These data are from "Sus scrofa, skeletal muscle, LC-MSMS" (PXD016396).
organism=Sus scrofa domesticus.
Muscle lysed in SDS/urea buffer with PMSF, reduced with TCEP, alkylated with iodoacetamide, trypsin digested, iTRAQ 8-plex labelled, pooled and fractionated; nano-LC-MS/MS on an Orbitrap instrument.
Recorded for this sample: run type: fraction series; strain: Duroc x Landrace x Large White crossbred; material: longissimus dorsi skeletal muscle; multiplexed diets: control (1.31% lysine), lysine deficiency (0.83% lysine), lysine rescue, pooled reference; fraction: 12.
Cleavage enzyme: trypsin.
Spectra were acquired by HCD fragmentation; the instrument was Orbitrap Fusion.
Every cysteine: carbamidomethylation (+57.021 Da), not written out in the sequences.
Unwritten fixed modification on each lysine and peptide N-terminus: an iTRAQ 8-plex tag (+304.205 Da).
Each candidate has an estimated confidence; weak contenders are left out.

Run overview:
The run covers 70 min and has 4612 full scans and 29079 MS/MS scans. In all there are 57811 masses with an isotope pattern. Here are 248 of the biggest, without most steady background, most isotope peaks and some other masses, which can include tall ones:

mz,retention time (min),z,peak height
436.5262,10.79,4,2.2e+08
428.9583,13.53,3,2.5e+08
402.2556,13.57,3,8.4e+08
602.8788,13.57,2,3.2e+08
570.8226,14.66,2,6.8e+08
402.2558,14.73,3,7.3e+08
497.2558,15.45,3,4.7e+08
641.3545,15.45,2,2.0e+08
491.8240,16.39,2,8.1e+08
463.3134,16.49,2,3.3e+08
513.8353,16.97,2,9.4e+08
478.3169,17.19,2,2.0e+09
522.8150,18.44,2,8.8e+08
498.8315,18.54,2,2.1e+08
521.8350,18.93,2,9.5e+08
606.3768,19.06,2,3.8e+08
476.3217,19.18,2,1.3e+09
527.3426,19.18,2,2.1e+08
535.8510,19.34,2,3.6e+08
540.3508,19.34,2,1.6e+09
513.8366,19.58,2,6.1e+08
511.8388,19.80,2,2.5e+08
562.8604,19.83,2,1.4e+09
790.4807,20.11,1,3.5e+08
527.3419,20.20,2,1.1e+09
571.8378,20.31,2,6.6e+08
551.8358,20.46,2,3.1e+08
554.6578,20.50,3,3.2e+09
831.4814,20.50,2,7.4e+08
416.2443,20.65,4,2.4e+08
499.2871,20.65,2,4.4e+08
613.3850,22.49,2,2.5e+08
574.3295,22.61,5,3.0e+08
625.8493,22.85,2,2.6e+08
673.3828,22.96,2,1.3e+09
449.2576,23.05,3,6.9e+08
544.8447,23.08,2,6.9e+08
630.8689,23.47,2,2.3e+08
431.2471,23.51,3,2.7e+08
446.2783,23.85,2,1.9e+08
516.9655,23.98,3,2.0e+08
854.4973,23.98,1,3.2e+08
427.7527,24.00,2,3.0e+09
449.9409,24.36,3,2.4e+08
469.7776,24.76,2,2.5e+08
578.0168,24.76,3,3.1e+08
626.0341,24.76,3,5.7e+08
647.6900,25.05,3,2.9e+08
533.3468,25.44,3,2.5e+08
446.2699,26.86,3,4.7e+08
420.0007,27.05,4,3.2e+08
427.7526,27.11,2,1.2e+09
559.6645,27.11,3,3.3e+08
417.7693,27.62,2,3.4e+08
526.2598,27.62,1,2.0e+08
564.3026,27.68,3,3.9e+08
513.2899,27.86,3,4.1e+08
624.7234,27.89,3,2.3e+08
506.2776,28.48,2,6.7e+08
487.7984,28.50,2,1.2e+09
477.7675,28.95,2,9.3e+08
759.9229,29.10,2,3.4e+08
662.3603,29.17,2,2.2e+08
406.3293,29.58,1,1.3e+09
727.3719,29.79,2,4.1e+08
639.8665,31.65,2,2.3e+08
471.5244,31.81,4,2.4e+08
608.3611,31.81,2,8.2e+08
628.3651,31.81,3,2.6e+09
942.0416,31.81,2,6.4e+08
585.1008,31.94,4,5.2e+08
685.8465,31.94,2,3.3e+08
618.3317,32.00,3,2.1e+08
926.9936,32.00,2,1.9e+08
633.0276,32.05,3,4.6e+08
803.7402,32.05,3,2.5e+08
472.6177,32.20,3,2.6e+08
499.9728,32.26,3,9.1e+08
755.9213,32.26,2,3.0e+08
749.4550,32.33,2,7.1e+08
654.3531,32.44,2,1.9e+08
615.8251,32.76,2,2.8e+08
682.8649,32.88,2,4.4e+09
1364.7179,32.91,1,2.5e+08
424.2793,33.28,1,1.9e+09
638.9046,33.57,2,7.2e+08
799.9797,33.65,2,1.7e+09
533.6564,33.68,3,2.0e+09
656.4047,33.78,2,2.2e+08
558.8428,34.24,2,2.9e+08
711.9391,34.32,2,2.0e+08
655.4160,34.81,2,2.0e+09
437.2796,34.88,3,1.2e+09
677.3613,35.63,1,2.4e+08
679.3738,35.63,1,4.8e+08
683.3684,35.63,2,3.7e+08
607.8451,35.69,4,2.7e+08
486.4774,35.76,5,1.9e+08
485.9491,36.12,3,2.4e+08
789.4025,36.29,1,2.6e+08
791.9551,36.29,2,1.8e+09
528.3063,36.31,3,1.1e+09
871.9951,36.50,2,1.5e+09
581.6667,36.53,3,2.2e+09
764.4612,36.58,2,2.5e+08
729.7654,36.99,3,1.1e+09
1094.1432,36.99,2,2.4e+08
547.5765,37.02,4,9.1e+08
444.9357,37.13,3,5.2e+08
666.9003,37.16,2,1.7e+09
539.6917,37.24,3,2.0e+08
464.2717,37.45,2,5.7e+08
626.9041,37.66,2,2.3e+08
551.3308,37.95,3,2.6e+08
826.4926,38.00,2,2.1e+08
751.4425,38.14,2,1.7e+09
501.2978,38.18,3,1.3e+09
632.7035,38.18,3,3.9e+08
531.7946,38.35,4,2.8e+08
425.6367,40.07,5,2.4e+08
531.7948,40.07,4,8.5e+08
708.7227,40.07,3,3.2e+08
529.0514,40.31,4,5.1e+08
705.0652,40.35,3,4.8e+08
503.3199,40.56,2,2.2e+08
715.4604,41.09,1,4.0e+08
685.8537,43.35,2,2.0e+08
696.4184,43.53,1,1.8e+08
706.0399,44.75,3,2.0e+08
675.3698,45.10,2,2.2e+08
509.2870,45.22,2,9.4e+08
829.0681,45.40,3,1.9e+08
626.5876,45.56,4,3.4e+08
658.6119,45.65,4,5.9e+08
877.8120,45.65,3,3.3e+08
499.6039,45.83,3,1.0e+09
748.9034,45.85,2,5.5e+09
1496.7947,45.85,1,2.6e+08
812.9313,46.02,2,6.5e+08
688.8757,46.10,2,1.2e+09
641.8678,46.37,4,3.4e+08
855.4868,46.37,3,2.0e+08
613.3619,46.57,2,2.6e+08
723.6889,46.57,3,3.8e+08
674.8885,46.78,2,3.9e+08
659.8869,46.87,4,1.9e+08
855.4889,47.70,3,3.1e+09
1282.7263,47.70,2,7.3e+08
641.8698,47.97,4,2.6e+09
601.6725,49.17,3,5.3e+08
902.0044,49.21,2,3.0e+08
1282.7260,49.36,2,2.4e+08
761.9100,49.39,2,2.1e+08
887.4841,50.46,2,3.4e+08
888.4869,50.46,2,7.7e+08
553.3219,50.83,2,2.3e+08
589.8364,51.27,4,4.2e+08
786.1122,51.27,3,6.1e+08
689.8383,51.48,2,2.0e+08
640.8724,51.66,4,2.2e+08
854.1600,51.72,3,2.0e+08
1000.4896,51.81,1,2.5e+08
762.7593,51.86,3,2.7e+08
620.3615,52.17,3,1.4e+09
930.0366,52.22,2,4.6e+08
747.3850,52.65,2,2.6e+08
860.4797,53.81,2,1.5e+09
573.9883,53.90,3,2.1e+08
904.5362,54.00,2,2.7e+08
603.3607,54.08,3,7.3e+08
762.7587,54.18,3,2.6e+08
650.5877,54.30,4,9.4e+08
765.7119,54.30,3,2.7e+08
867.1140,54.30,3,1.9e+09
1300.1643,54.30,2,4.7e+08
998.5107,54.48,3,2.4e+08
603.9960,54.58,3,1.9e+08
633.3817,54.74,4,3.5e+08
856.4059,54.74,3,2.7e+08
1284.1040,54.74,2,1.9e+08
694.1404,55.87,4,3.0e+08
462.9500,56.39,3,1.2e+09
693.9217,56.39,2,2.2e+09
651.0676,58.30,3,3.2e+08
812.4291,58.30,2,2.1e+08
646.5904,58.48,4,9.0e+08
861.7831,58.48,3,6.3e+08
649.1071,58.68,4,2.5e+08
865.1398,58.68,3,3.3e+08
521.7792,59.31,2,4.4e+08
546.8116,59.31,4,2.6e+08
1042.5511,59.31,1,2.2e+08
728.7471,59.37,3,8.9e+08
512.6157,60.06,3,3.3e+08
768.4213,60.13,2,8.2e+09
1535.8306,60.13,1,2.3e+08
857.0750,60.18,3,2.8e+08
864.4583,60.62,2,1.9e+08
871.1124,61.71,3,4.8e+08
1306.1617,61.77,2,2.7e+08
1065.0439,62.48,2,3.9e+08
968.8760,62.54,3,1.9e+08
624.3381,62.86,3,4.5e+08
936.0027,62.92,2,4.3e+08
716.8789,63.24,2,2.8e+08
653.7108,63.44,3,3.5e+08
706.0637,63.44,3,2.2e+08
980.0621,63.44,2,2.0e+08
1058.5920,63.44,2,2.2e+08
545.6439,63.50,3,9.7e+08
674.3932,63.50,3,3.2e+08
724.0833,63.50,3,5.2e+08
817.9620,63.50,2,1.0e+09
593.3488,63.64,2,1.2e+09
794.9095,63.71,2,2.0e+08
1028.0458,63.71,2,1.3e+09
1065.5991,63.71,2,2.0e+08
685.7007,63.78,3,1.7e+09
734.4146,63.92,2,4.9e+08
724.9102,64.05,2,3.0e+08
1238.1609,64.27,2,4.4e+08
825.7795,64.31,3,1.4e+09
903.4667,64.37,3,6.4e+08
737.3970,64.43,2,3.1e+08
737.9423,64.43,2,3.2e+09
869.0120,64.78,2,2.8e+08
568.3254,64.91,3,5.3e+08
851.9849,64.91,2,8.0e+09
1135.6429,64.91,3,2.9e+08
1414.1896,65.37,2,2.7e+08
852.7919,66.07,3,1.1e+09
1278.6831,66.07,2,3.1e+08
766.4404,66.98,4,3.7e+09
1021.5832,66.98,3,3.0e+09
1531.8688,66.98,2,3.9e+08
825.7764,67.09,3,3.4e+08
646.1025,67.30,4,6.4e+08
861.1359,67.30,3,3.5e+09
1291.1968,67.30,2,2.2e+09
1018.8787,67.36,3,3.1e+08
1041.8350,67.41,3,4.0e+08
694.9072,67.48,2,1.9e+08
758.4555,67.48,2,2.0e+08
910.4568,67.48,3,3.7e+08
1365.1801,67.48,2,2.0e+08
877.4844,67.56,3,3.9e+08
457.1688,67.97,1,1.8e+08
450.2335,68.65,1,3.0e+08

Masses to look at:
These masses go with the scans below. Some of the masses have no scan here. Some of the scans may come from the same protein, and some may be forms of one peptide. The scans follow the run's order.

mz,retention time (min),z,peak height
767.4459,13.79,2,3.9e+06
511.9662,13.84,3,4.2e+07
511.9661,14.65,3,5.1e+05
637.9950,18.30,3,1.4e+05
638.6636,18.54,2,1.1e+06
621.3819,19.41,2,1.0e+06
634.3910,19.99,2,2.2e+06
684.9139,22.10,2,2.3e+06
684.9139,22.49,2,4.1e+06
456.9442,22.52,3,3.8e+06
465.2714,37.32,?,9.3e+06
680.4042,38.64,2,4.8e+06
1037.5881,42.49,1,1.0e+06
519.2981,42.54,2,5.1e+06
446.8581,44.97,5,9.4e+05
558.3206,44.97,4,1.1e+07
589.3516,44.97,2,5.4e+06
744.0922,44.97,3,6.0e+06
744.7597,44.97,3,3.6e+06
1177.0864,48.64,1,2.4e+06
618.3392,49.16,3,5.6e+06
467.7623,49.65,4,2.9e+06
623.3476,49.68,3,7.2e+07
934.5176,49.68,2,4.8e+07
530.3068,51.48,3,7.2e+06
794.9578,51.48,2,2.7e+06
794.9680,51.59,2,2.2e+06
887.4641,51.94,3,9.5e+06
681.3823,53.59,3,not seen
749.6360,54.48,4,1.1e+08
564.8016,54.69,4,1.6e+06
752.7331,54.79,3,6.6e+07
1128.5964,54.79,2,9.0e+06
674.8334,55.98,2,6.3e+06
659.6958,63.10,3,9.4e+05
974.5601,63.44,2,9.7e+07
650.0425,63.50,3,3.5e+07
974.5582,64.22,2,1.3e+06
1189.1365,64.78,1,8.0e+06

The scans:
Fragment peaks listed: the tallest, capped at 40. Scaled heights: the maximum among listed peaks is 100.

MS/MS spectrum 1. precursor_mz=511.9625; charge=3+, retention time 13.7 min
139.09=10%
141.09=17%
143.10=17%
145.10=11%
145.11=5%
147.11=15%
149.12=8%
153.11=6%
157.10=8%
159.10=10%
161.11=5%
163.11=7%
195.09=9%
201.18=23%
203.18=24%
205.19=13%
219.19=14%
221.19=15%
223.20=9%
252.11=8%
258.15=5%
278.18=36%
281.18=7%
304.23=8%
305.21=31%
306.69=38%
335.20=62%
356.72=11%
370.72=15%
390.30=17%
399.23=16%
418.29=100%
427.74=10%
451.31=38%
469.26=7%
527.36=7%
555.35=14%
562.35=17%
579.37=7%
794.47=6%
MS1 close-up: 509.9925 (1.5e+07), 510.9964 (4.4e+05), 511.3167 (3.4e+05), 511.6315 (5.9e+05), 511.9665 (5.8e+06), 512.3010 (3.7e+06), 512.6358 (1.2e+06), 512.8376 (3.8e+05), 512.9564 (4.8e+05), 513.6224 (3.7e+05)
Likeliest peptide: IHGGAGGTQK
Confidence in the match: 90%
Explained peaks:
* 252.11 = int HGG
* 278.18 = b2++
* 306.69 = b3++
* 335.20 = b4++
* 370.72 = b5++
* 390.30 = a1
* 399.23 = b6++
* 418.29 = b1
* 427.74 = b7++
* 451.31 = y1
* 469.26 = b8-H2O++
* 527.36 = a2
* 555.35 = b2
* 562.35 = y2-NH3
* 579.37 = y2
* 794.47 = y5

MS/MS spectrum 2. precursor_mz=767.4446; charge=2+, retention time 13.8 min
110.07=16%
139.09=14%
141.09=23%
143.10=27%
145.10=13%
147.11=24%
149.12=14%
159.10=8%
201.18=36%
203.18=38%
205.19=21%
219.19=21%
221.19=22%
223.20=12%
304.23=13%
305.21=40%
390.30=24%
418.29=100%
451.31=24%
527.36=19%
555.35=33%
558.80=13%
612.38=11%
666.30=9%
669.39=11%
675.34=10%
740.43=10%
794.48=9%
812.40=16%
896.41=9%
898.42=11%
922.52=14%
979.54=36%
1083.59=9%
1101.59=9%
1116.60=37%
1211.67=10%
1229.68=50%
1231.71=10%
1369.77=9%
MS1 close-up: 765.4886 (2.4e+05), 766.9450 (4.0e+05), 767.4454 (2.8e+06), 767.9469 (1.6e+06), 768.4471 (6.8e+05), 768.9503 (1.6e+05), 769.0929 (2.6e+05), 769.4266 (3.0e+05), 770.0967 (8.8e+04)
The same neutral mass as scan 1, in a different charge state and at about the same time. Shared peaks include that scan's b1, b2 and y1.
Likeliest peptide: IHGGAGGTQK
Confidence in the match: 99%
Explained peaks:
* 110.07 = imm. H
* 390.30 = a1
* 418.29 = b1
* 451.31 = y1
* 527.36 = a2
* 555.35 = b2
* 558.80 = y9++
* 612.38 = b3
* 669.39 = b4
* 740.43 = b5
* 922.52 = y7
* 979.54 = y8
* 1083.59 = b9
* 1116.60 = y9

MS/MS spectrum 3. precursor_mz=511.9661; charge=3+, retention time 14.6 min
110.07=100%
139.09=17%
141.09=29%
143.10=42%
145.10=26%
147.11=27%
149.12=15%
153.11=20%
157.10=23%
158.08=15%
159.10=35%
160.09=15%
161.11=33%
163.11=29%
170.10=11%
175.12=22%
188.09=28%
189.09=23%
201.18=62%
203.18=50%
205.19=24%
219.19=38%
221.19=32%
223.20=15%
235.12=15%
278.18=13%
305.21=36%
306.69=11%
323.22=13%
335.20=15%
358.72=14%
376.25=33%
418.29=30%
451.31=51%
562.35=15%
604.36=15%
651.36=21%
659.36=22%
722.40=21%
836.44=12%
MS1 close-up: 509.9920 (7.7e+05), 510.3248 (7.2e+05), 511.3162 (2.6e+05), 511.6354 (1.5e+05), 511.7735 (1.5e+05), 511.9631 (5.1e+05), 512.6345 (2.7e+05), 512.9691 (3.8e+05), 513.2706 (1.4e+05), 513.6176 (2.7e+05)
The same precursor as scan 1. Recurring here: that scan's b1, b2++, b3++, b4++ and y1.
Likeliest peptide: IHGGAGGTQK
Confidence in the match: 98%
Explained peaks:
* 110.07 = imm. H
* 278.18 = b2++
* 305.21 = whole tag
* 306.69 = b3++
* 335.20 = b4++
* 418.29 = b1
* 451.31 = y1
* 562.35 = y2-NH3

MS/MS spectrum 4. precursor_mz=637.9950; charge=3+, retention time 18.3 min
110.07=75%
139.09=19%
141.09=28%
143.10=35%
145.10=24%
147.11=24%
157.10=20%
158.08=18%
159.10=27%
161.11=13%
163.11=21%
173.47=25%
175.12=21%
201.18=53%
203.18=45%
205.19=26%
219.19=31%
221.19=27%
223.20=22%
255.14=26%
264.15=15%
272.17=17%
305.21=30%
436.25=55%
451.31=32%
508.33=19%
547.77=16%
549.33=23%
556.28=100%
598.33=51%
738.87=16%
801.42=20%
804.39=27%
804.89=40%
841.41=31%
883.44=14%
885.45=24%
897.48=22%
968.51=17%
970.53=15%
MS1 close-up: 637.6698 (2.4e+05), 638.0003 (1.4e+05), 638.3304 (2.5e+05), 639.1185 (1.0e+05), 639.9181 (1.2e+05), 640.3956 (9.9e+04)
Likeliest peptide: MLHDNRNEPTQPR
Confidence in the match: 99%
Explained peaks:
* 110.07 = imm. H
* 175.12 = y1
* 255.14 = y2-NH3
* 272.17 = y2
* 436.25 = b1
* 547.77 = y9-NH3++
* 549.33 = b2
* 556.28 = y9++
* 598.33 = y5
* 738.87 = y12++
* 801.42 = b4
* 841.41 = y7

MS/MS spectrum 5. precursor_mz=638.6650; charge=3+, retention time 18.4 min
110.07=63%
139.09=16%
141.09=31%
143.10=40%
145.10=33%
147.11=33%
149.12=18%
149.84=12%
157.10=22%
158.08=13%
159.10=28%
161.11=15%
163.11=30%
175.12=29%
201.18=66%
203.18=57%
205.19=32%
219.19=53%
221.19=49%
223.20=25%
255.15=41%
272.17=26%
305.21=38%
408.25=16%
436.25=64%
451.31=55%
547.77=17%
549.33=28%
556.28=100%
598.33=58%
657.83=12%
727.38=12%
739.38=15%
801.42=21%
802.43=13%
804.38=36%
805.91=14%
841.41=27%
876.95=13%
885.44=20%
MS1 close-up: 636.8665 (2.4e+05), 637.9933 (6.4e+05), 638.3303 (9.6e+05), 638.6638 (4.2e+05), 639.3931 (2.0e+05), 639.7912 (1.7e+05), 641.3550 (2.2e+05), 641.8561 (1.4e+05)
Likeliest peptide: MLHDNRNEPTQPR via the M+2 peak
Confidence in the match: 99%
Explained peaks:
* 110.07 = imm. H
* 175.12 = y1
* 255.15 = y2-NH3
* 272.17 = y2
* 408.25 = a1
* 436.25 = b1
* 547.77 = y9-NH3++
* 549.33 = b2
* 556.28 = y9++
* 598.33 = y5
* 657.83 = b8++
* 727.38 = y6
* 801.42 = b4
* 841.41 = y7

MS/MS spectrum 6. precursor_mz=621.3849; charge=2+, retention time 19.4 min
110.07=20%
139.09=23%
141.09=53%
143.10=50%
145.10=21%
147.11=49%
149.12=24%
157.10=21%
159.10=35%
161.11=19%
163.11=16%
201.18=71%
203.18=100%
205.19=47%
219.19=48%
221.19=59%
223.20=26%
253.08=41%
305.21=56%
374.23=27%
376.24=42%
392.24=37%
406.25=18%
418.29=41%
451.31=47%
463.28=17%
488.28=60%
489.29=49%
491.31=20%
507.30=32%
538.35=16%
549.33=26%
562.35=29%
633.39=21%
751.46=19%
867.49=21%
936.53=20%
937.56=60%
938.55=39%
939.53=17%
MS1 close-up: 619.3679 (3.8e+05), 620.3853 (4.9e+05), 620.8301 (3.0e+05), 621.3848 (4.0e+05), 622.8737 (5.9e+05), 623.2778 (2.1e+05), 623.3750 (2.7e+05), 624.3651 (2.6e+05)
Likeliest peptide: SVAAASK
Confidence in the match: 80%
Explained peaks:
* 392.24 = b1
* 451.31 = y1
* 491.31 = b2
* 538.35 = y2
* 562.35 = b3
* 633.39 = b4
* 751.46 = y5

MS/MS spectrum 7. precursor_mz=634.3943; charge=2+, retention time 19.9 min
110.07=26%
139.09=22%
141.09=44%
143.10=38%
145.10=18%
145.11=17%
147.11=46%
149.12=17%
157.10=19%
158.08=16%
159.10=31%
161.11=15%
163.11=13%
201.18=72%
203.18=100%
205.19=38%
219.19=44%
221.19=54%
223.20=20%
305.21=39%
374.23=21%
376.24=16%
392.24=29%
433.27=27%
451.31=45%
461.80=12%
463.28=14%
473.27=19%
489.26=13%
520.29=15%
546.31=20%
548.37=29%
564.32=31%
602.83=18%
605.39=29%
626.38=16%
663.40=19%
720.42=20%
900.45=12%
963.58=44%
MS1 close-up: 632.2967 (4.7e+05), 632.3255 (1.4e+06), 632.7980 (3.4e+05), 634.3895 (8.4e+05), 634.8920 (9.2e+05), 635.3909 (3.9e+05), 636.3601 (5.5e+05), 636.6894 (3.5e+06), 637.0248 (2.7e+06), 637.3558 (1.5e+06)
Likeliest peptide: SATVGPK
Confidence in the match: 99%
Explained peaks:
* 305.21 = whole tag
* 392.24 = b1
* 451.31 = y1
* 463.28 = b2
* 546.31 = b3-H2O
* 548.37 = y2
* 564.32 = b3
* 605.39 = y3
* 663.40 = b4
* 720.42 = b5

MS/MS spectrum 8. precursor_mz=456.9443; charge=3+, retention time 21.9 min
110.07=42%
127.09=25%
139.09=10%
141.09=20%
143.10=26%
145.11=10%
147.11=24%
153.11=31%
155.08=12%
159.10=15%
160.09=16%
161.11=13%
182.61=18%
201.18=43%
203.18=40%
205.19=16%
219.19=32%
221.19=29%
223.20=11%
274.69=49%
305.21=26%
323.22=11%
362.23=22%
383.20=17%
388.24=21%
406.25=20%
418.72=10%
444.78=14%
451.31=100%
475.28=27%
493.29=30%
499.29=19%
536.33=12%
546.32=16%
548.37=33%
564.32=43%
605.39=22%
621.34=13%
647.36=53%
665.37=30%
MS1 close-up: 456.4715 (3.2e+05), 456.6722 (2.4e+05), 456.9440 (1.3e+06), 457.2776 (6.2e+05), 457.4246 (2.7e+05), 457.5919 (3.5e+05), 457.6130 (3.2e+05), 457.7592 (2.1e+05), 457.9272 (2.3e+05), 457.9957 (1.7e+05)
Compared with scan 7, the neutral mass is about 101.04 Da heavier. Shared peaks include scan 7's y1, y2 and y3. Shifted by that mass: that scan's b1 to 493.29 (b2 here), b2 to 564.32 (b3 here), b3 to 665.37 (b4 here).
Likeliest peptide: TSATVGPK
Confidence in the match: 99%
Explained peaks:
* 127.09 = int GP-CO
* 155.08 = int GP
* 274.69 = y2++
* 305.21 = whole tag
* 406.25 = b1
* 451.31 = y1
* 475.28 = b2-H2O
* 493.29 = b2
* 536.33 = a3
* 546.32 = b3-H2O
* 548.37 = y2
* 564.32 = b3
* 605.39 = y3
* 647.36 = b4-H2O
* 665.37 = b4

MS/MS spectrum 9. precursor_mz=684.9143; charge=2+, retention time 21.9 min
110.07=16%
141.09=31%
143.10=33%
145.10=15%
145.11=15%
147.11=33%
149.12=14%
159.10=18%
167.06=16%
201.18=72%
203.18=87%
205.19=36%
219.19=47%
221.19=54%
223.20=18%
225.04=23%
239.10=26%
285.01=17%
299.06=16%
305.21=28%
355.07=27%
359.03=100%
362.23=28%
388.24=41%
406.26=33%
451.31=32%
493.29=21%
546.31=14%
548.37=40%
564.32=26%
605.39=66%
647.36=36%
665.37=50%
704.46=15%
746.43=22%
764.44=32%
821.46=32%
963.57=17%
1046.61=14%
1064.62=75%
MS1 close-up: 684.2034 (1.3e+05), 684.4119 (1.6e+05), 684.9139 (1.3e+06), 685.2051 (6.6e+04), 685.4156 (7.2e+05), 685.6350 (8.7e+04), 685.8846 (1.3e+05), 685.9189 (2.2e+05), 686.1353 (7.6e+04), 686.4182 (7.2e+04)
The same neutral mass as scan 8, at another charge and at about the same time. Recurring here: scan 8's b1, b2, b3, b4, y1, y2 and y3.
Likeliest peptide: TSATVGPK
Confidence in the match: 99%
Explained peaks:
* 305.21 = whole tag
* 406.26 = b1
* 451.31 = y1
* 493.29 = b2
* 546.31 = b3-H2O
* 548.37 = y2
* 564.32 = b3
* 605.39 = y3
* 647.36 = b4-H2O
* 665.37 = b4
* 704.46 = y4
* 746.43 = b5-H2O
* 764.44 = b5
* 821.46 = b6
* 963.57 = y7

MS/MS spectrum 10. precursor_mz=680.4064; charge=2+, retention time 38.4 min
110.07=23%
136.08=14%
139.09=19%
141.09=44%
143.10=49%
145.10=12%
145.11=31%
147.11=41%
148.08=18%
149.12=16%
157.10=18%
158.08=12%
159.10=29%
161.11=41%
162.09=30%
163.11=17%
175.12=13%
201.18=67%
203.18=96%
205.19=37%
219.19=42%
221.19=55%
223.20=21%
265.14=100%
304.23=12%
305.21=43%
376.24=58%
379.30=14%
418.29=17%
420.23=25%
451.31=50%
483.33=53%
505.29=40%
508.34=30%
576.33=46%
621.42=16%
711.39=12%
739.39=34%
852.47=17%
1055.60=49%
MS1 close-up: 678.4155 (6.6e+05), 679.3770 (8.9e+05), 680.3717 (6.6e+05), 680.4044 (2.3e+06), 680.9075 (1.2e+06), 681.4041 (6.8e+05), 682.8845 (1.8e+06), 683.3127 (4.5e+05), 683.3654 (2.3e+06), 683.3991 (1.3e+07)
Likeliest peptide: AEAYLGK
Confidence in the match: 99%
Explained peaks:
* 136.08 = imm. Y
* 305.21 = whole tag
* 376.24 = b1
* 451.31 = y1
* 505.29 = b2
* 508.34 = y2
* 576.33 = b3
* 621.42 = y3
* 711.39 = a4
* 739.39 = b4
* 852.47 = b5

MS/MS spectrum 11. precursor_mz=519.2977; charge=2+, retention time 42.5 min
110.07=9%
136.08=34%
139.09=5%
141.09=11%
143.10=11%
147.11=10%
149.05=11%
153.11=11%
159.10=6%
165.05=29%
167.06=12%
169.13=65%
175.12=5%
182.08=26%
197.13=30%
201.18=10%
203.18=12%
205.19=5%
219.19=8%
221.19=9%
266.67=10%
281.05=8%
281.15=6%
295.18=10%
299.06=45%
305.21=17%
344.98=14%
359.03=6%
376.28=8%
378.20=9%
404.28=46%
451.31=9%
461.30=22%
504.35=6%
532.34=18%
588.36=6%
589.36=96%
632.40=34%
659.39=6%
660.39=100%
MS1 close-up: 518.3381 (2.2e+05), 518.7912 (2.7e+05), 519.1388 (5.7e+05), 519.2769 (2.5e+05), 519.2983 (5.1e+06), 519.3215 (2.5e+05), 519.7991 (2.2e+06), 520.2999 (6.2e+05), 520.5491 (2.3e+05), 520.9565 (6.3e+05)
Likeliest peptide: VGAGAPVY
Confidence in the match: 99%
Explained peaks:
* 136.08 = imm. Y
* 169.13 = int PV-CO
* 182.08 = y1
* 197.13 = int PV
* 281.15 = y2
* 376.28 = a1
* 378.20 = y3
* 404.28 = b1
* 461.30 = b2
* 504.35 = a3
* 532.34 = b3
* 589.36 = b4
* 632.40 = a5
* 660.39 = b5

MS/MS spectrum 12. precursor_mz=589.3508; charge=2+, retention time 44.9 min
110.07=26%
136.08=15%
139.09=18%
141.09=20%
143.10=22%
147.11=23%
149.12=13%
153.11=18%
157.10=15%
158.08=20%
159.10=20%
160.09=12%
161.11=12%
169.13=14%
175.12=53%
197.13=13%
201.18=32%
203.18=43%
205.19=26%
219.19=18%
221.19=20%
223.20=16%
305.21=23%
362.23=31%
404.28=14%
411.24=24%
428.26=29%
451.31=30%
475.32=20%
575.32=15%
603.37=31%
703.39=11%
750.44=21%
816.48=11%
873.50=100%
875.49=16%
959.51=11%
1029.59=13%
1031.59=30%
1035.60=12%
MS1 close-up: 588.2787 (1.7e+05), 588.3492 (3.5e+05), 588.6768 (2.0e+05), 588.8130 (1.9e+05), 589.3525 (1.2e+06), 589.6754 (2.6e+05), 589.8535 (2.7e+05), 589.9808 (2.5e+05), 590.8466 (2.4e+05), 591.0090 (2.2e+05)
Likeliest peptide: GLQFPVGR
Confidence in the match: 98%
Explained peaks:
* 175.12 = y1
* 362.23 = b1
* 411.24 = y4-NH3
* 428.26 = y4
* 475.32 = b2
* 575.32 = y5
* 603.37 = b3
* 703.39 = y6
* 750.44 = b4
* 816.48 = y7

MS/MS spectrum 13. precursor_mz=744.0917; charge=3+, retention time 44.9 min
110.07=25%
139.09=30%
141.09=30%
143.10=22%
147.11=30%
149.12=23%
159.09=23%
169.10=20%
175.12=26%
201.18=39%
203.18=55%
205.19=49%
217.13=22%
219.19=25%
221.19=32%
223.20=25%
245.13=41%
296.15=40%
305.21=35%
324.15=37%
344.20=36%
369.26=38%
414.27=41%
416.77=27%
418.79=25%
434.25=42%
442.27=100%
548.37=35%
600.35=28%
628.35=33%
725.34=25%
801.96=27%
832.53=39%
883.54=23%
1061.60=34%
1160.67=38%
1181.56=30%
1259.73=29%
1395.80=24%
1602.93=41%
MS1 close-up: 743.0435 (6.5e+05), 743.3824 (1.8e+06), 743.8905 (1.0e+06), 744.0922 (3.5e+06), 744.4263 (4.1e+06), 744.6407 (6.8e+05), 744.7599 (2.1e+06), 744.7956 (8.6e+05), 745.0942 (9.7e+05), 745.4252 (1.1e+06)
Likeliest peptide: HWPFVVVNDAGRPK
Confidence in the match: 99%
Explained peaks:
* 110.07 = imm. H
* 159.09 = imm. W
* 344.20 = int PFV
* 414.27 = a1
* 416.77 = y5++
* 442.27 = b1
* 548.37 = y2
* 600.35 = a2
* 628.35 = b2
* 801.96 = y12++
* 832.53 = y5
* 1061.60 = y7
* 1160.67 = y8
* 1259.73 = y9
* 1602.93 = y12

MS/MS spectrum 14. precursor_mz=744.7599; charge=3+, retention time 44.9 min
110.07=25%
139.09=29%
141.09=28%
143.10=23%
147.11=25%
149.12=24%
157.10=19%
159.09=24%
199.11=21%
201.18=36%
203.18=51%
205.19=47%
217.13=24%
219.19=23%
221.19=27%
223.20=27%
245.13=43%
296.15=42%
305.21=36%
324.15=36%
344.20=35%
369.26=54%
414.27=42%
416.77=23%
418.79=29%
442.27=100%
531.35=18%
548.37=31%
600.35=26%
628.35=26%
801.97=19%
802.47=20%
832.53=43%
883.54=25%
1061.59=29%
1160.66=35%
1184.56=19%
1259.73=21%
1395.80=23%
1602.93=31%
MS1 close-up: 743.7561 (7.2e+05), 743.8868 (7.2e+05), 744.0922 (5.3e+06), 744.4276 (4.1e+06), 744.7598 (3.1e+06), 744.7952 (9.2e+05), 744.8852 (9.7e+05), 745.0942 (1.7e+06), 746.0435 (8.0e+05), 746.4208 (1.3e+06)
Likeliest peptide: HWPFVVVNDAGRPK via the M+2 peak
Confidence in the match: 99%
Explained peaks:
* 110.07 = imm. H
* 159.09 = imm. W
* 344.20 = int PFV
* 414.27 = a1
* 416.77 = y5++
* 442.27 = b1
* 548.37 = y2
* 600.35 = a2
* 628.35 = b2
* 801.97 = y12++
* 802.47 = y12++ isotope
* 832.53 = y5
* 1061.59 = y7
* 1160.66 = y8
* 1259.73 = y9
* 1602.93 = y12

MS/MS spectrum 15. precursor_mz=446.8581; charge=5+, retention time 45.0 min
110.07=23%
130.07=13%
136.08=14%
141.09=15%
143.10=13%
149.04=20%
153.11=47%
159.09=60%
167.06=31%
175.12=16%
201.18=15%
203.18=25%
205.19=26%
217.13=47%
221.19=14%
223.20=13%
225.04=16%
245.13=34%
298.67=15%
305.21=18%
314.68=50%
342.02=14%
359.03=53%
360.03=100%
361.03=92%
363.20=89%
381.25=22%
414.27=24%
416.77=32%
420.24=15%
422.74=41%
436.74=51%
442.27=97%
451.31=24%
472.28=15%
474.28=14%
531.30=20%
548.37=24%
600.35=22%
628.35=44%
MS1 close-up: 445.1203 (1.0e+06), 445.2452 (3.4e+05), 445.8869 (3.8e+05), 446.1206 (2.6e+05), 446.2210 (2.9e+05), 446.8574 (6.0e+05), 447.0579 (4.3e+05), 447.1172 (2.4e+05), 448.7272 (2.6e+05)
The same neutral mass as scan 13, at another charge and at about the same time. Recurring here: that scan's b1, b2, y2 and y5++.
Likeliest peptide: HWPFVVVNDAGRPK
Confidence in the match: 99%
Explained peaks:
* 110.07 = imm. H
* 159.09 = imm. W
* 217.13 = int PF-CO
* 245.13 = int PF
* 305.21 = whole tag
* 314.68 = b2++
* 363.20 = b3++
* 381.25 = y4++
* 414.27 = a1
* 416.77 = y5++
* 436.74 = b4++
* 442.27 = b1
* 451.31 = y1
* 474.28 = y6++
* 531.30 = y7++
* 548.37 = y2
* 600.35 = a2
* 628.35 = b2

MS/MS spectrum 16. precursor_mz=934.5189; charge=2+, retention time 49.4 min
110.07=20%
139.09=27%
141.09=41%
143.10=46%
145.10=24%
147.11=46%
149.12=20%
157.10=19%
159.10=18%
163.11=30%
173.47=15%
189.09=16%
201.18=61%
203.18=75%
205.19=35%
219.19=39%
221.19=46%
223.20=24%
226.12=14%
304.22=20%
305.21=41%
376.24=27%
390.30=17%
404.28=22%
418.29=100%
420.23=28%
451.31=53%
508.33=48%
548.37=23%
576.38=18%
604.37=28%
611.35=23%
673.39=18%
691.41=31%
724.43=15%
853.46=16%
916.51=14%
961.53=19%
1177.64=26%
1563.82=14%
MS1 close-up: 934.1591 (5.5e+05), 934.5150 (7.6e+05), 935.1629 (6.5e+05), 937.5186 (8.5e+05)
Likeliest peptide: LWSPQVTEDGK
Confidence in the match: 99%
Explained peaks:
* 390.30 = a1
* 418.29 = b1
* 451.31 = y1
* 508.33 = y2
* 576.38 = a2
* 604.37 = b2
* 673.39 = b3-H2O
* 691.41 = b3
* 853.46 = y5
* 916.51 = b5
* 1177.64 = y8

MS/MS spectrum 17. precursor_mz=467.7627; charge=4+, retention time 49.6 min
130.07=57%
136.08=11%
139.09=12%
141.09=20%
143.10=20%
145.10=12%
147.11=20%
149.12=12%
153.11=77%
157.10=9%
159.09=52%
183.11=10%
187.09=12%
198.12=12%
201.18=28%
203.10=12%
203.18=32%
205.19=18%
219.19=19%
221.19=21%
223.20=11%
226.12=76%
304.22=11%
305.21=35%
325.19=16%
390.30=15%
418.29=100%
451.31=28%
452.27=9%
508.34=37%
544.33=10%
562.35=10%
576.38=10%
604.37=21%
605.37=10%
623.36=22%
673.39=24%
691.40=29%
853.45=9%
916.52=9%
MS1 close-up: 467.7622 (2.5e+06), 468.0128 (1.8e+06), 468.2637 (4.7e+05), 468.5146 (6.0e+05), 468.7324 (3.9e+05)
Same neutral mass as scan 16, at another charge and at about the same time. Recurring here: that scan's b1, b2, b3, b5, y1, y2 and y5.
Likeliest peptide: LWSPQVTEDGK
Confidence in the match: 99%
Explained peaks:
* 159.09 = imm. W
* 325.19 = int PQV
* 390.30 = a1
* 418.29 = b1
* 451.31 = y1
* 508.34 = y2
* 576.38 = a2
* 604.37 = b2
* 623.36 = y3
* 673.39 = b3-H2O
* 691.40 = b3
* 853.45 = y5
* 916.52 = b5

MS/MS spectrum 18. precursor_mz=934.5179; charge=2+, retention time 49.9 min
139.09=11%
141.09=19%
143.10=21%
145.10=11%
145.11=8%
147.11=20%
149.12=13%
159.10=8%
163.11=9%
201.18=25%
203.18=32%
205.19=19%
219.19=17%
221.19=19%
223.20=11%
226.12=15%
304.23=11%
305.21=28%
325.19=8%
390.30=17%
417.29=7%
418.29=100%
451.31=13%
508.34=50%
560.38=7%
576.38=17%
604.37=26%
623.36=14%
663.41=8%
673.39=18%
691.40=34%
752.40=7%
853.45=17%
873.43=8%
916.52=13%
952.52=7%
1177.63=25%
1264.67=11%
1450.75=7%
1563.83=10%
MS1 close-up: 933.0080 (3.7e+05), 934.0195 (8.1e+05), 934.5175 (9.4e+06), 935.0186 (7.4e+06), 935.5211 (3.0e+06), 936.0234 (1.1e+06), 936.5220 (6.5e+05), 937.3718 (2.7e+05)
Same neutral mass as scan 17, at another charge and at about the same time. Shared peaks include scan 17's b1, b2, b3, b5, y1, y2, y3 and y5.
Likeliest peptide: LWSPQVTEDGK
Confidence in the match: 99%
Explained peaks:
* 226.12 = int PQ
* 325.19 = int PQV
* 390.30 = a1
* 418.29 = b1
* 451.31 = y1
* 508.34 = y2
* 576.38 = a2
* 604.37 = b2
* 623.36 = y3
* 663.41 = a3
* 673.39 = b3-H2O
* 691.40 = b3
* 752.40 = y4
* 853.45 = y5
* 916.52 = b5
* 952.52 = y6
* 1177.63 = y8
* 1264.67 = y9
* 1450.75 = y10

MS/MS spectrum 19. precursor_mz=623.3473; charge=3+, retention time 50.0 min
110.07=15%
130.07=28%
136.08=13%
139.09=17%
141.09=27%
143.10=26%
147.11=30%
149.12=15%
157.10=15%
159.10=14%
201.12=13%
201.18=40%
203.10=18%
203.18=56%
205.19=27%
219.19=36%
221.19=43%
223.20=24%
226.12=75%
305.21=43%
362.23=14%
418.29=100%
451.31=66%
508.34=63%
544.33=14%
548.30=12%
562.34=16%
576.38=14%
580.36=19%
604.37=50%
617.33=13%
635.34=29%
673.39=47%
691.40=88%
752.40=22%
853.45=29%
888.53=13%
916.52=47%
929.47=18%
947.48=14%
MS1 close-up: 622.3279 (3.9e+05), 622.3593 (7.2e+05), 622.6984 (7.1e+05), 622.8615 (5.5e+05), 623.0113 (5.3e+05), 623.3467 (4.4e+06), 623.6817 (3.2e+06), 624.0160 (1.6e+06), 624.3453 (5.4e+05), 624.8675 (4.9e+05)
The same neutral mass as scan 18, in a different charge state and at about the same time. Shared peaks include scan 18's b1, b2, b3, b5, y1, y2, y4 and y5.
Likeliest peptide: LWSPQVTEDGK
Confidence in the match: 99%
Explained peaks:
* 201.12 = int VT
* 226.12 = int PQ
* 418.29 = b1
* 451.31 = y1
* 508.34 = y2
* 576.38 = a2
* 604.37 = b2
* 673.39 = b3-H2O
* 691.40 = b3
* 752.40 = y4
* 853.45 = y5
* 916.52 = b5

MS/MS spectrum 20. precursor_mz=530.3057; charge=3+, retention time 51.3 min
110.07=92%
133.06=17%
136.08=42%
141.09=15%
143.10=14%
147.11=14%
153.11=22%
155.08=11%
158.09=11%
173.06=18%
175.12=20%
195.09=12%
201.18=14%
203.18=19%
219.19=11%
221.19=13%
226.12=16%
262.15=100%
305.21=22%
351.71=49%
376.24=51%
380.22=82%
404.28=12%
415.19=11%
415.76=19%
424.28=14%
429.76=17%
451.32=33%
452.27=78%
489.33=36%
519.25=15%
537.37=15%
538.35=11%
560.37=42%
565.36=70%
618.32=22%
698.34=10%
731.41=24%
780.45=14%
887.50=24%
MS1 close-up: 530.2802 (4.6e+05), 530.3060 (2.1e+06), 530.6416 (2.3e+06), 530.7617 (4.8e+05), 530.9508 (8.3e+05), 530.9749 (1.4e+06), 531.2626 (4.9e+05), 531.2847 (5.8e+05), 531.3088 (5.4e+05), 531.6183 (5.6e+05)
Likeliest peptide: FLHGVIVAADSR
Confidence in the match: 99%
Explained peaks:
* 110.07 = imm. H
* 158.09 = y1-NH3
* 175.12 = y1
* 195.09 = int HG
* 262.15 = y2
* 351.71 = b3++
* 380.22 = b4++
* 424.28 = a1
* 429.76 = b5++
* 452.27 = b1
* 519.25 = y5
* 537.37 = a2
* 565.36 = b2
* 618.32 = y6
* 731.41 = y7
* 887.50 = y9

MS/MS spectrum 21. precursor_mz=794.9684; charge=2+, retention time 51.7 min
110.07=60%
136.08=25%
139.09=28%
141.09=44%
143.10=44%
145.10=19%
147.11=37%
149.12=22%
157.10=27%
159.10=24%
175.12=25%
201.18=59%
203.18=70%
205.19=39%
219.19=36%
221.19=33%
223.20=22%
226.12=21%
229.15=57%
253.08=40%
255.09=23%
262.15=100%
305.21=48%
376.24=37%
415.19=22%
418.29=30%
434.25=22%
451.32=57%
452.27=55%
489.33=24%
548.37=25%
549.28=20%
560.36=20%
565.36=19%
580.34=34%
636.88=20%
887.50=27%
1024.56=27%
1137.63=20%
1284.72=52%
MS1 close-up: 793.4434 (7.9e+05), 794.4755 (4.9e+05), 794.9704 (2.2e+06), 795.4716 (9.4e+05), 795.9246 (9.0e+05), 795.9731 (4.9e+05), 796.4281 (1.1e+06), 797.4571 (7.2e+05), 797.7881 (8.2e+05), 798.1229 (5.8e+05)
The same neutral mass as scan 20, in a different charge state and at about the same time. Recurring here: that scan's b1, b2, y1, y2 and y9.
Likeliest peptide: FLHGVIVAADSR
Confidence in the match: 90%
Explained peaks:
* 110.07 = imm. H
* 175.12 = y1
* 262.15 = y2
* 452.27 = b1
* 565.36 = b2
* 887.50 = y9
* 1024.56 = y10
* 1137.63 = y11

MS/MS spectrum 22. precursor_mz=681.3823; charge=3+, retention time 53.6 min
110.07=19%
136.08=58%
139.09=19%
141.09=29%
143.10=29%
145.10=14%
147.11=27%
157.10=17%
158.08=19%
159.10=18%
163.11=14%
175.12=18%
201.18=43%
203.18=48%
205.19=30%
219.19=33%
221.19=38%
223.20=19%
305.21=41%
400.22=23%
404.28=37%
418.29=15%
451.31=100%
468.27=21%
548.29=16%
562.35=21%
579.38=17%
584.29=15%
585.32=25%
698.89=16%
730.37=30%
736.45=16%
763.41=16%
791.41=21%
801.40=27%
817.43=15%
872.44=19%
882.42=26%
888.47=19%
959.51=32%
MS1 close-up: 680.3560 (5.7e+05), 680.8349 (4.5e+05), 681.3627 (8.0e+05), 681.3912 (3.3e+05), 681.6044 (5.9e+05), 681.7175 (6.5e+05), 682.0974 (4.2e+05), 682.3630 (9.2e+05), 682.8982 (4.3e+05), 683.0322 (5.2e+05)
Likeliest peptide: NEPTAAAIAYGLDK
Confidence in the match: 75%
Explained peaks:
* 136.08 = imm. Y
* 451.31 = y1
* 736.45 = y4
* 817.43 = b5
* 888.47 = b6
* 959.51 = b7

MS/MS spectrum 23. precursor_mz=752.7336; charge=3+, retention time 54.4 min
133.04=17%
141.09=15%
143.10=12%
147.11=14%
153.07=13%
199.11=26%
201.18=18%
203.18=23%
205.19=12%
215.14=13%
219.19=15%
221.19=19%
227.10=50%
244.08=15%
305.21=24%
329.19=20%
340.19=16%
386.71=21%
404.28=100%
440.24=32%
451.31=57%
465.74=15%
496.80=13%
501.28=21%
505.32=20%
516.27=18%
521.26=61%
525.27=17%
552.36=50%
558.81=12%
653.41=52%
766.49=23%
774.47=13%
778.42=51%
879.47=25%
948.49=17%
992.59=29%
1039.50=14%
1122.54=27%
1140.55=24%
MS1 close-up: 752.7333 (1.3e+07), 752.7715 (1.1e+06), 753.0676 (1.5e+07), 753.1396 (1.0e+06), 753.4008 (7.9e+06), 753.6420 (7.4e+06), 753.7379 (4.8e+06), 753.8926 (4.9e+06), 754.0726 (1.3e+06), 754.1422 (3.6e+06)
Likeliest peptide: VLQELVNDGPDDRPAGTR
Confidence in the match: 90%
Explained peaks:
* 329.19 = y6++
* 386.71 = y7++
* 404.28 = b1
* 501.28 = y5
* 521.26 = y10++
* 774.47 = b4

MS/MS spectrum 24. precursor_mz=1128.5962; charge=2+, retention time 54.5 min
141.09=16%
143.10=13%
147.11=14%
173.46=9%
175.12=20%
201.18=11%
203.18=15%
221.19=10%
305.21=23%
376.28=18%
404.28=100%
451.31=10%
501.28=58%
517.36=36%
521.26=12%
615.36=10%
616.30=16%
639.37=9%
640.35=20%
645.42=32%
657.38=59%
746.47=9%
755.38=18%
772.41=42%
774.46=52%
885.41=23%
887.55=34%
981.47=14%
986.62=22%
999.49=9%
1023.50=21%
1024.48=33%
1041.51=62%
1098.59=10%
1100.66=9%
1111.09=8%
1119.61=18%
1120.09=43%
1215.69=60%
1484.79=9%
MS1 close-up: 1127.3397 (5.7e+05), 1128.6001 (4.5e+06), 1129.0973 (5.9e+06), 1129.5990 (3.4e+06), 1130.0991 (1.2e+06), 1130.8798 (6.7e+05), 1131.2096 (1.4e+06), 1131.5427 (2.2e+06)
Same neutral mass as scan 23, in a different charge state and at about the same time. Shared peaks include that scan's b1, b4, y5 and y10++.
Likeliest peptide: VLQELVNDGPDDRPAGTR
Confidence in the match: 99%
Explained peaks:
* 175.12 = y1
* 376.28 = a1
* 404.28 = b1
* 501.28 = y5
* 517.36 = b2
* 521.26 = y10++
* 639.37 = y6-H2O
* 640.35 = y6-NH3
* 645.42 = b3
* 657.38 = y6
* 746.47 = a4
* 755.38 = y7-NH3
* 772.41 = y7
* 774.46 = b4
* 887.55 = b5
* 986.62 = b6
* 1023.50 = y10-H2O
* 1024.48 = y10-NH3
* 1041.51 = y10
* 1100.66 = b7
* 1120.09 = precursor-NH3++
* 1215.69 = b8
* 1484.79 = b11

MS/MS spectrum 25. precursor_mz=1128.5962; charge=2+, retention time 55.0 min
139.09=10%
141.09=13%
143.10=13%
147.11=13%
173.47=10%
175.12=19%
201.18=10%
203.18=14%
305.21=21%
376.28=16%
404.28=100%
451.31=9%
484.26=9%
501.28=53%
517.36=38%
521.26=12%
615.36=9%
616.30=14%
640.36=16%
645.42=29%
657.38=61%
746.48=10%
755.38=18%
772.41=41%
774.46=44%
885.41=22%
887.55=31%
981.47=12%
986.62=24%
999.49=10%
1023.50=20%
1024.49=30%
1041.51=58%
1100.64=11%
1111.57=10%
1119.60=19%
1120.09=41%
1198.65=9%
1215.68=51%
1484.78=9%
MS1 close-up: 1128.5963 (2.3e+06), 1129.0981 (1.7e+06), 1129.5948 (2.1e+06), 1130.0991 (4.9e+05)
The same precursor as scan 24 and at about the same time. Recurring here: scan 24's b8, b11, y1, y5, y6, y7, y10 and y10++.
Likeliest peptide: VLQELVNDGPDDRPAGTR
Confidence in the match: 99%
Explained peaks:
* 175.12 = y1
* 376.28 = a1
* 404.28 = b1
* 484.26 = y5-NH3
* 501.28 = y5
* 517.36 = b2
* 521.26 = y10++
* 640.36 = y6-NH3
* 645.42 = b3
* 657.38 = y6
* 755.38 = y7-NH3
* 772.41 = y7
* 774.46 = b4
* 887.55 = b5
* 986.62 = b6
* 1023.50 = y10-H2O
* 1024.49 = y10-NH3
* 1041.51 = y10
* 1100.64 = b7
* 1119.60 = precursor-H2O++
* 1120.09 = precursor-NH3++
* 1198.65 = b8-NH3
* 1215.68 = b8
* 1484.78 = b11

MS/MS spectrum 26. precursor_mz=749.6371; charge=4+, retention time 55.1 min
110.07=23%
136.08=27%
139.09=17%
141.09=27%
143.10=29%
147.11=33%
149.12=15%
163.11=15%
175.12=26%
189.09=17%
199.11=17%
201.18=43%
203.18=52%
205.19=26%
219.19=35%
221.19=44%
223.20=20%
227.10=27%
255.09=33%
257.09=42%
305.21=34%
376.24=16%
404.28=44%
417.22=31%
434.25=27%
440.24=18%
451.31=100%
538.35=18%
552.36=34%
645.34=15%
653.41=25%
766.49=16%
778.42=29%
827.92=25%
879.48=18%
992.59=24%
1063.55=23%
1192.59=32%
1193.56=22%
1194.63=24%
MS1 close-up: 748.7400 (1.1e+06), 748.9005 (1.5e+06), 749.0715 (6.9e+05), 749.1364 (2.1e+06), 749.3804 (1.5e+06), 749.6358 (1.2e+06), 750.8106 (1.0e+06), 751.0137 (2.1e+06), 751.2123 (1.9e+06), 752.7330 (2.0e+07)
Likeliest peptide: unidentified

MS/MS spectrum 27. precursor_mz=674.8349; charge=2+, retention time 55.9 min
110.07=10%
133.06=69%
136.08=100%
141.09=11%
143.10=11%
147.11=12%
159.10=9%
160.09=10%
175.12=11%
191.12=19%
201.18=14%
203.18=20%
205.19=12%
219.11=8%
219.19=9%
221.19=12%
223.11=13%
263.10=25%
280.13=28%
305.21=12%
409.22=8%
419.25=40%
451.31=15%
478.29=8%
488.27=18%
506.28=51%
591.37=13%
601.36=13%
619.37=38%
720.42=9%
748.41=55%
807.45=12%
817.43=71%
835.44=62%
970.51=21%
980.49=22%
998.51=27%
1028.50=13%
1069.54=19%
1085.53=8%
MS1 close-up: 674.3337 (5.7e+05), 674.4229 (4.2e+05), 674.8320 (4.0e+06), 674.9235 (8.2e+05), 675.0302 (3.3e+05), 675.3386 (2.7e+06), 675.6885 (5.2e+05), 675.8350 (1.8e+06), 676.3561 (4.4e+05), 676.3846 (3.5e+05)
Likeliest peptide: NSLESYAFN
Confidence in the match: 99%
Explained peaks:
* 133.06 = y1
* 136.08 = imm. Y
* 191.12 = int AF-CO
* 219.11 = int AF
* 263.10 = y2-NH3
* 280.13 = y2
* 419.25 = b1
* 478.29 = a2
* 488.27 = b2-H2O
* 506.28 = b2
* 591.37 = a3
* 601.36 = b3-H2O
* 619.37 = b3
* 720.42 = a4
* 748.41 = b4
* 807.45 = a5
* 817.43 = b5-H2O
* 835.44 = b5
* 970.51 = a6
* 980.49 = b6-H2O
* 998.51 = b6
* 1069.54 = b7

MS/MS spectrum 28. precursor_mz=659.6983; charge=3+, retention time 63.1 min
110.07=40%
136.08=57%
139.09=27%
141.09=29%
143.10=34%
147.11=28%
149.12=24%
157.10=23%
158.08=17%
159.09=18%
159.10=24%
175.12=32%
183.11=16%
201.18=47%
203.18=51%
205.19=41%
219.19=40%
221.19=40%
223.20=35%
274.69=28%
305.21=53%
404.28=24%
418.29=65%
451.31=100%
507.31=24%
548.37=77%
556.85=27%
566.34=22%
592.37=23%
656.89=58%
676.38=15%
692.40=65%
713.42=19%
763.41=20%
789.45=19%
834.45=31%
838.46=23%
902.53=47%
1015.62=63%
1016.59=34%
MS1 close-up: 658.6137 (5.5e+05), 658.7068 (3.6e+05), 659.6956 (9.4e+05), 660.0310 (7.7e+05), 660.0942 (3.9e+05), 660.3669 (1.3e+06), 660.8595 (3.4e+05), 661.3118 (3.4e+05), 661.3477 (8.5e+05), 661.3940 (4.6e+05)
Likeliest peptide: LEESAVTVMFDK
Confidence in the match: 99%
Explained peaks:
* 418.29 = b1
* 451.31 = y1
* 566.34 = y2
* 676.38 = b3
* 713.42 = y3
* 763.41 = b4
* 834.45 = b5

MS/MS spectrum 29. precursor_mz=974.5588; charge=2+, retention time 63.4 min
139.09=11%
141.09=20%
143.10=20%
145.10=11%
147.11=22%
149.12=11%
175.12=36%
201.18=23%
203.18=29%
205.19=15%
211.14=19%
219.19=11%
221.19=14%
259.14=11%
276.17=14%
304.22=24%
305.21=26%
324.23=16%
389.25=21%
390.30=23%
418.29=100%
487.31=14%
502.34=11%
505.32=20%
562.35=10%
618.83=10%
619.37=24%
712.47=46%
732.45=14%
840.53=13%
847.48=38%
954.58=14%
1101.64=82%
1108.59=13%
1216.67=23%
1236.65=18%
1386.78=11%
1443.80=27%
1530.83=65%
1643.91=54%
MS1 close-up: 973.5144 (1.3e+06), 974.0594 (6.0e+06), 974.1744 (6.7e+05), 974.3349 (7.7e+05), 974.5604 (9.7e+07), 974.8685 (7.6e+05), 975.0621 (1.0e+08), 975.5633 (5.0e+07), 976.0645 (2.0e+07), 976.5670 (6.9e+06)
Likeliest peptide: LSGGIDFNQPLIITR
Confidence in the match: 99%
Explained peaks:
* 175.12 = y1
* 211.14 = int PL
* 259.14 = y2-NH3
* 276.17 = y2
* 324.23 = int PLI
* 389.25 = y3
* 390.30 = a1
* 487.31 = b2-H2O
* 502.34 = y4
* 505.32 = b2
* 562.35 = b3
* 619.37 = b4
* 712.47 = y6
* 732.45 = b5
* 840.53 = y7
* 847.48 = b6
* 954.58 = y8
* 1101.64 = y9
* 1108.59 = b8
* 1216.67 = y10
* 1236.65 = b9
* 1386.78 = y12
* 1443.80 = y13
* 1530.83 = y14

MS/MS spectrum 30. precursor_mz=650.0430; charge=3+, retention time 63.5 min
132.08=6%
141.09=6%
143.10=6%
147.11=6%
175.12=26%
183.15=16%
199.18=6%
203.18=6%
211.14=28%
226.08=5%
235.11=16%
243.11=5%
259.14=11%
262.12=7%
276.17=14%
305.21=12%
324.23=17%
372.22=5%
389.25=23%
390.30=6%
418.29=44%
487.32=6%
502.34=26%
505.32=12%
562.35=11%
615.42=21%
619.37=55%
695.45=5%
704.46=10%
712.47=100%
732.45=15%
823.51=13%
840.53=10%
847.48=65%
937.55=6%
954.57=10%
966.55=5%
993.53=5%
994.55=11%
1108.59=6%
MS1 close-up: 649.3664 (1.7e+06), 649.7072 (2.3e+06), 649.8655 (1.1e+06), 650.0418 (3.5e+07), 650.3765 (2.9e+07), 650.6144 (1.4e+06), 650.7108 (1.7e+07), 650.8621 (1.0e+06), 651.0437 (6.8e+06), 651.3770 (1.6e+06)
Same neutral mass as scan 29, at another charge and at about the same time. Recurring here: scan 29's b8, y1, y2, y3, y4, y6, y7 and y8.
Likeliest peptide: LSGGIDFNQPLIITR
Confidence in the match: 99%
Explained peaks:
* 175.12 = y1
* 183.15 = int PL-CO
* 211.14 = int PL
* 243.11 = int NQ
* 259.14 = y2-NH3
* 262.12 = int FN
* 276.17 = y2
* 324.23 = int PLI
* 372.22 = y3-NH3
* 389.25 = y3
* 390.30 = a1
* 418.29 = b1
* 487.32 = b2-H2O
* 502.34 = y4
* 505.32 = b2
* 562.35 = b3
* 615.42 = y5
* 619.37 = b4
* 695.45 = y6-NH3
* 704.46 = a5
* 712.47 = y6
* 732.45 = b5
* 823.51 = y7-NH3
* 840.53 = y7
* 847.48 = b6
* 937.55 = y8-NH3
* 954.57 = y8
* 966.55 = a7
* 994.55 = b7
* 1108.59 = b8

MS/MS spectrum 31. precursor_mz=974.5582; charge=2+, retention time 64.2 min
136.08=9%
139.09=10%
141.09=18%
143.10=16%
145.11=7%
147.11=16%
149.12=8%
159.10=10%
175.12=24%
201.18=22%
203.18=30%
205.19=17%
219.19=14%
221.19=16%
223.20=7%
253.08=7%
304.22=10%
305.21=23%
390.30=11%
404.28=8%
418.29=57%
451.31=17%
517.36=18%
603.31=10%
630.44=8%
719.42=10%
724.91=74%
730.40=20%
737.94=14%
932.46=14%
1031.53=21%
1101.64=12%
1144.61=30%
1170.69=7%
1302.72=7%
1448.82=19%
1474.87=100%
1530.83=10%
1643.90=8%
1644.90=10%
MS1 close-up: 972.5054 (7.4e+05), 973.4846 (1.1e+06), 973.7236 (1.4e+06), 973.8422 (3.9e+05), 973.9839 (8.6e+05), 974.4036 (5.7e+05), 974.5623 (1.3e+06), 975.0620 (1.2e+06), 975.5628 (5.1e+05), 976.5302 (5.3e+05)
Same precursor as scan 29. Shared peaks include that scan's y1, y9 and y14.
Likeliest peptide: LSGGIDFNQPLIITR
Confidence in the match: 60%
Explained peaks:
* 175.12 = y1
* 390.30 = a1
* 418.29 = b1
* 1101.64 = y9
* 1530.83 = y14

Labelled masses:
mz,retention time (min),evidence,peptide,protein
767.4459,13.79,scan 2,IHGGAGGTQK,PDLIM3
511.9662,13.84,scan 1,IHGGAGGTQK,PDLIM3
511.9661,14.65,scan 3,IHGGAGGTQK,PDLIM3
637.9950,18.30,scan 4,MLHDNRNEPTQPR,PDLIM3
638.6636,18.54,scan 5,MLHDNRNEPTQPR via the M+2 peak,PDLIM3
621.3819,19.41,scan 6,SVAAASK (uncertain),"PSMB5, if the peptide is right"
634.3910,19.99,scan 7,SATVGPK,Histone H2A (A0A480PJ61)
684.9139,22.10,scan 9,TSATVGPK,Histone H2A (A0A480PJ61)
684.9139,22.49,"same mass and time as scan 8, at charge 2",TSATVGPK,Histone H2A (A0A480PJ61)
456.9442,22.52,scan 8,TSATVGPK,Histone H2A (A0A480PJ61)
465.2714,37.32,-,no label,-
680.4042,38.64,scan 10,AEAYLGK,Heat shock cognate 71 kDa protein isoform X1 (A0A480ECX1)
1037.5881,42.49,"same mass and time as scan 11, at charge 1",VGAGAPVY,Histone H2A (A0A480PJ61)
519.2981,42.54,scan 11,VGAGAPVY,Histone H2A (A0A480PJ61)
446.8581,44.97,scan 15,HWPFVVVNDAGRPK,Heat shock cognate 71 kDa protein isoform X1 (A0A480ECX1)
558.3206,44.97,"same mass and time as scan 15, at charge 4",HWPFVVVNDAGRPK,Heat shock cognate 71 kDa protein isoform X1 (A0A480ECX1)
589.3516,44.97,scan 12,GLQFPVGR,Histone H2A (A0A480PJ61)
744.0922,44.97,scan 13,HWPFVVVNDAGRPK,Heat shock cognate 71 kDa protein isoform X1 (A0A480ECX1)
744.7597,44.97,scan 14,HWPFVVVNDAGRPK via the M+2 peak,Heat shock cognate 71 kDa protein isoform X1 (A0A480ECX1)
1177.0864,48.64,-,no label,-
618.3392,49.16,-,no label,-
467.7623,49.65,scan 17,LWSPQVTEDGK,PDLIM3
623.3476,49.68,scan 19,LWSPQVTEDGK,PDLIM3
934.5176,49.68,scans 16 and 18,LWSPQVTEDGK,PDLIM3
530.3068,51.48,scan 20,FLHGVIVAADSR,PSMB5
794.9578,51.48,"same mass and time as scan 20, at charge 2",FLHGVIVAADSR,PSMB5
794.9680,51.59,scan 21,FLHGVIVAADSR,PSMB5
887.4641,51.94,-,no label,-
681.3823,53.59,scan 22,NEPTAAAIAYGLDK (uncertain),"Heat shock cognate 71 kDa protein isoform X1 (A0A480ECX1), if the peptide is right"
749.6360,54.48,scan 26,no label,-
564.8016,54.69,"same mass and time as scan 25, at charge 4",VLQELVNDGPDDRPAGTR,PDLIM3
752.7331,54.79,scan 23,VLQELVNDGPDDRPAGTR,PDLIM3
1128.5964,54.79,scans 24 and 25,VLQELVNDGPDDRPAGTR,PDLIM3
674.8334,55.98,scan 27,NSLESYAFN,Heat shock cognate 71 kDa protein isoform X1 (A0A480ECX1)
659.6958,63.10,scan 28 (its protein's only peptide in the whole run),LEESAVTVMFDK,MAT2B (rests on one peptide)
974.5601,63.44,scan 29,LSGGIDFNQPLIITR,PDLIM3
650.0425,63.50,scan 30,LSGGIDFNQPLIITR,PDLIM3
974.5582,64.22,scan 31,LSGGIDFNQPLIITR (uncertain),"PDLIM3, if the peptide is right"
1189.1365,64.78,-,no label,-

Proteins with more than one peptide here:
- Scans 1, 2, 3, 4, 5, 16, 17, 18, 19, 23, 24, 25, 29 and 30: 5 peptides of PDZ and LIM domain protein 3 (PDLIM3, Q6QGC0). These scans cover residues 17-31, 87-97, 237-249, 256-273 and 282-291 of its 365 residues. Scan 31 may belong here too.
- Scans 7, 8, 9, 11 and 12: 4 peptides of Histone H2A (A0A480PJ61). These scans cover residues 23-30, 44-51 and 121-128 of its 143 residues.
- Scans 10, 13, 14, 15 and 27: 3 peptides of Heat shock cognate 71 kDa protein isoform X1 (A0A480ECX1). These scans cover residues 89-102, 131-137 and 540-548 of its 646 residues. Scan 22 may belong here too.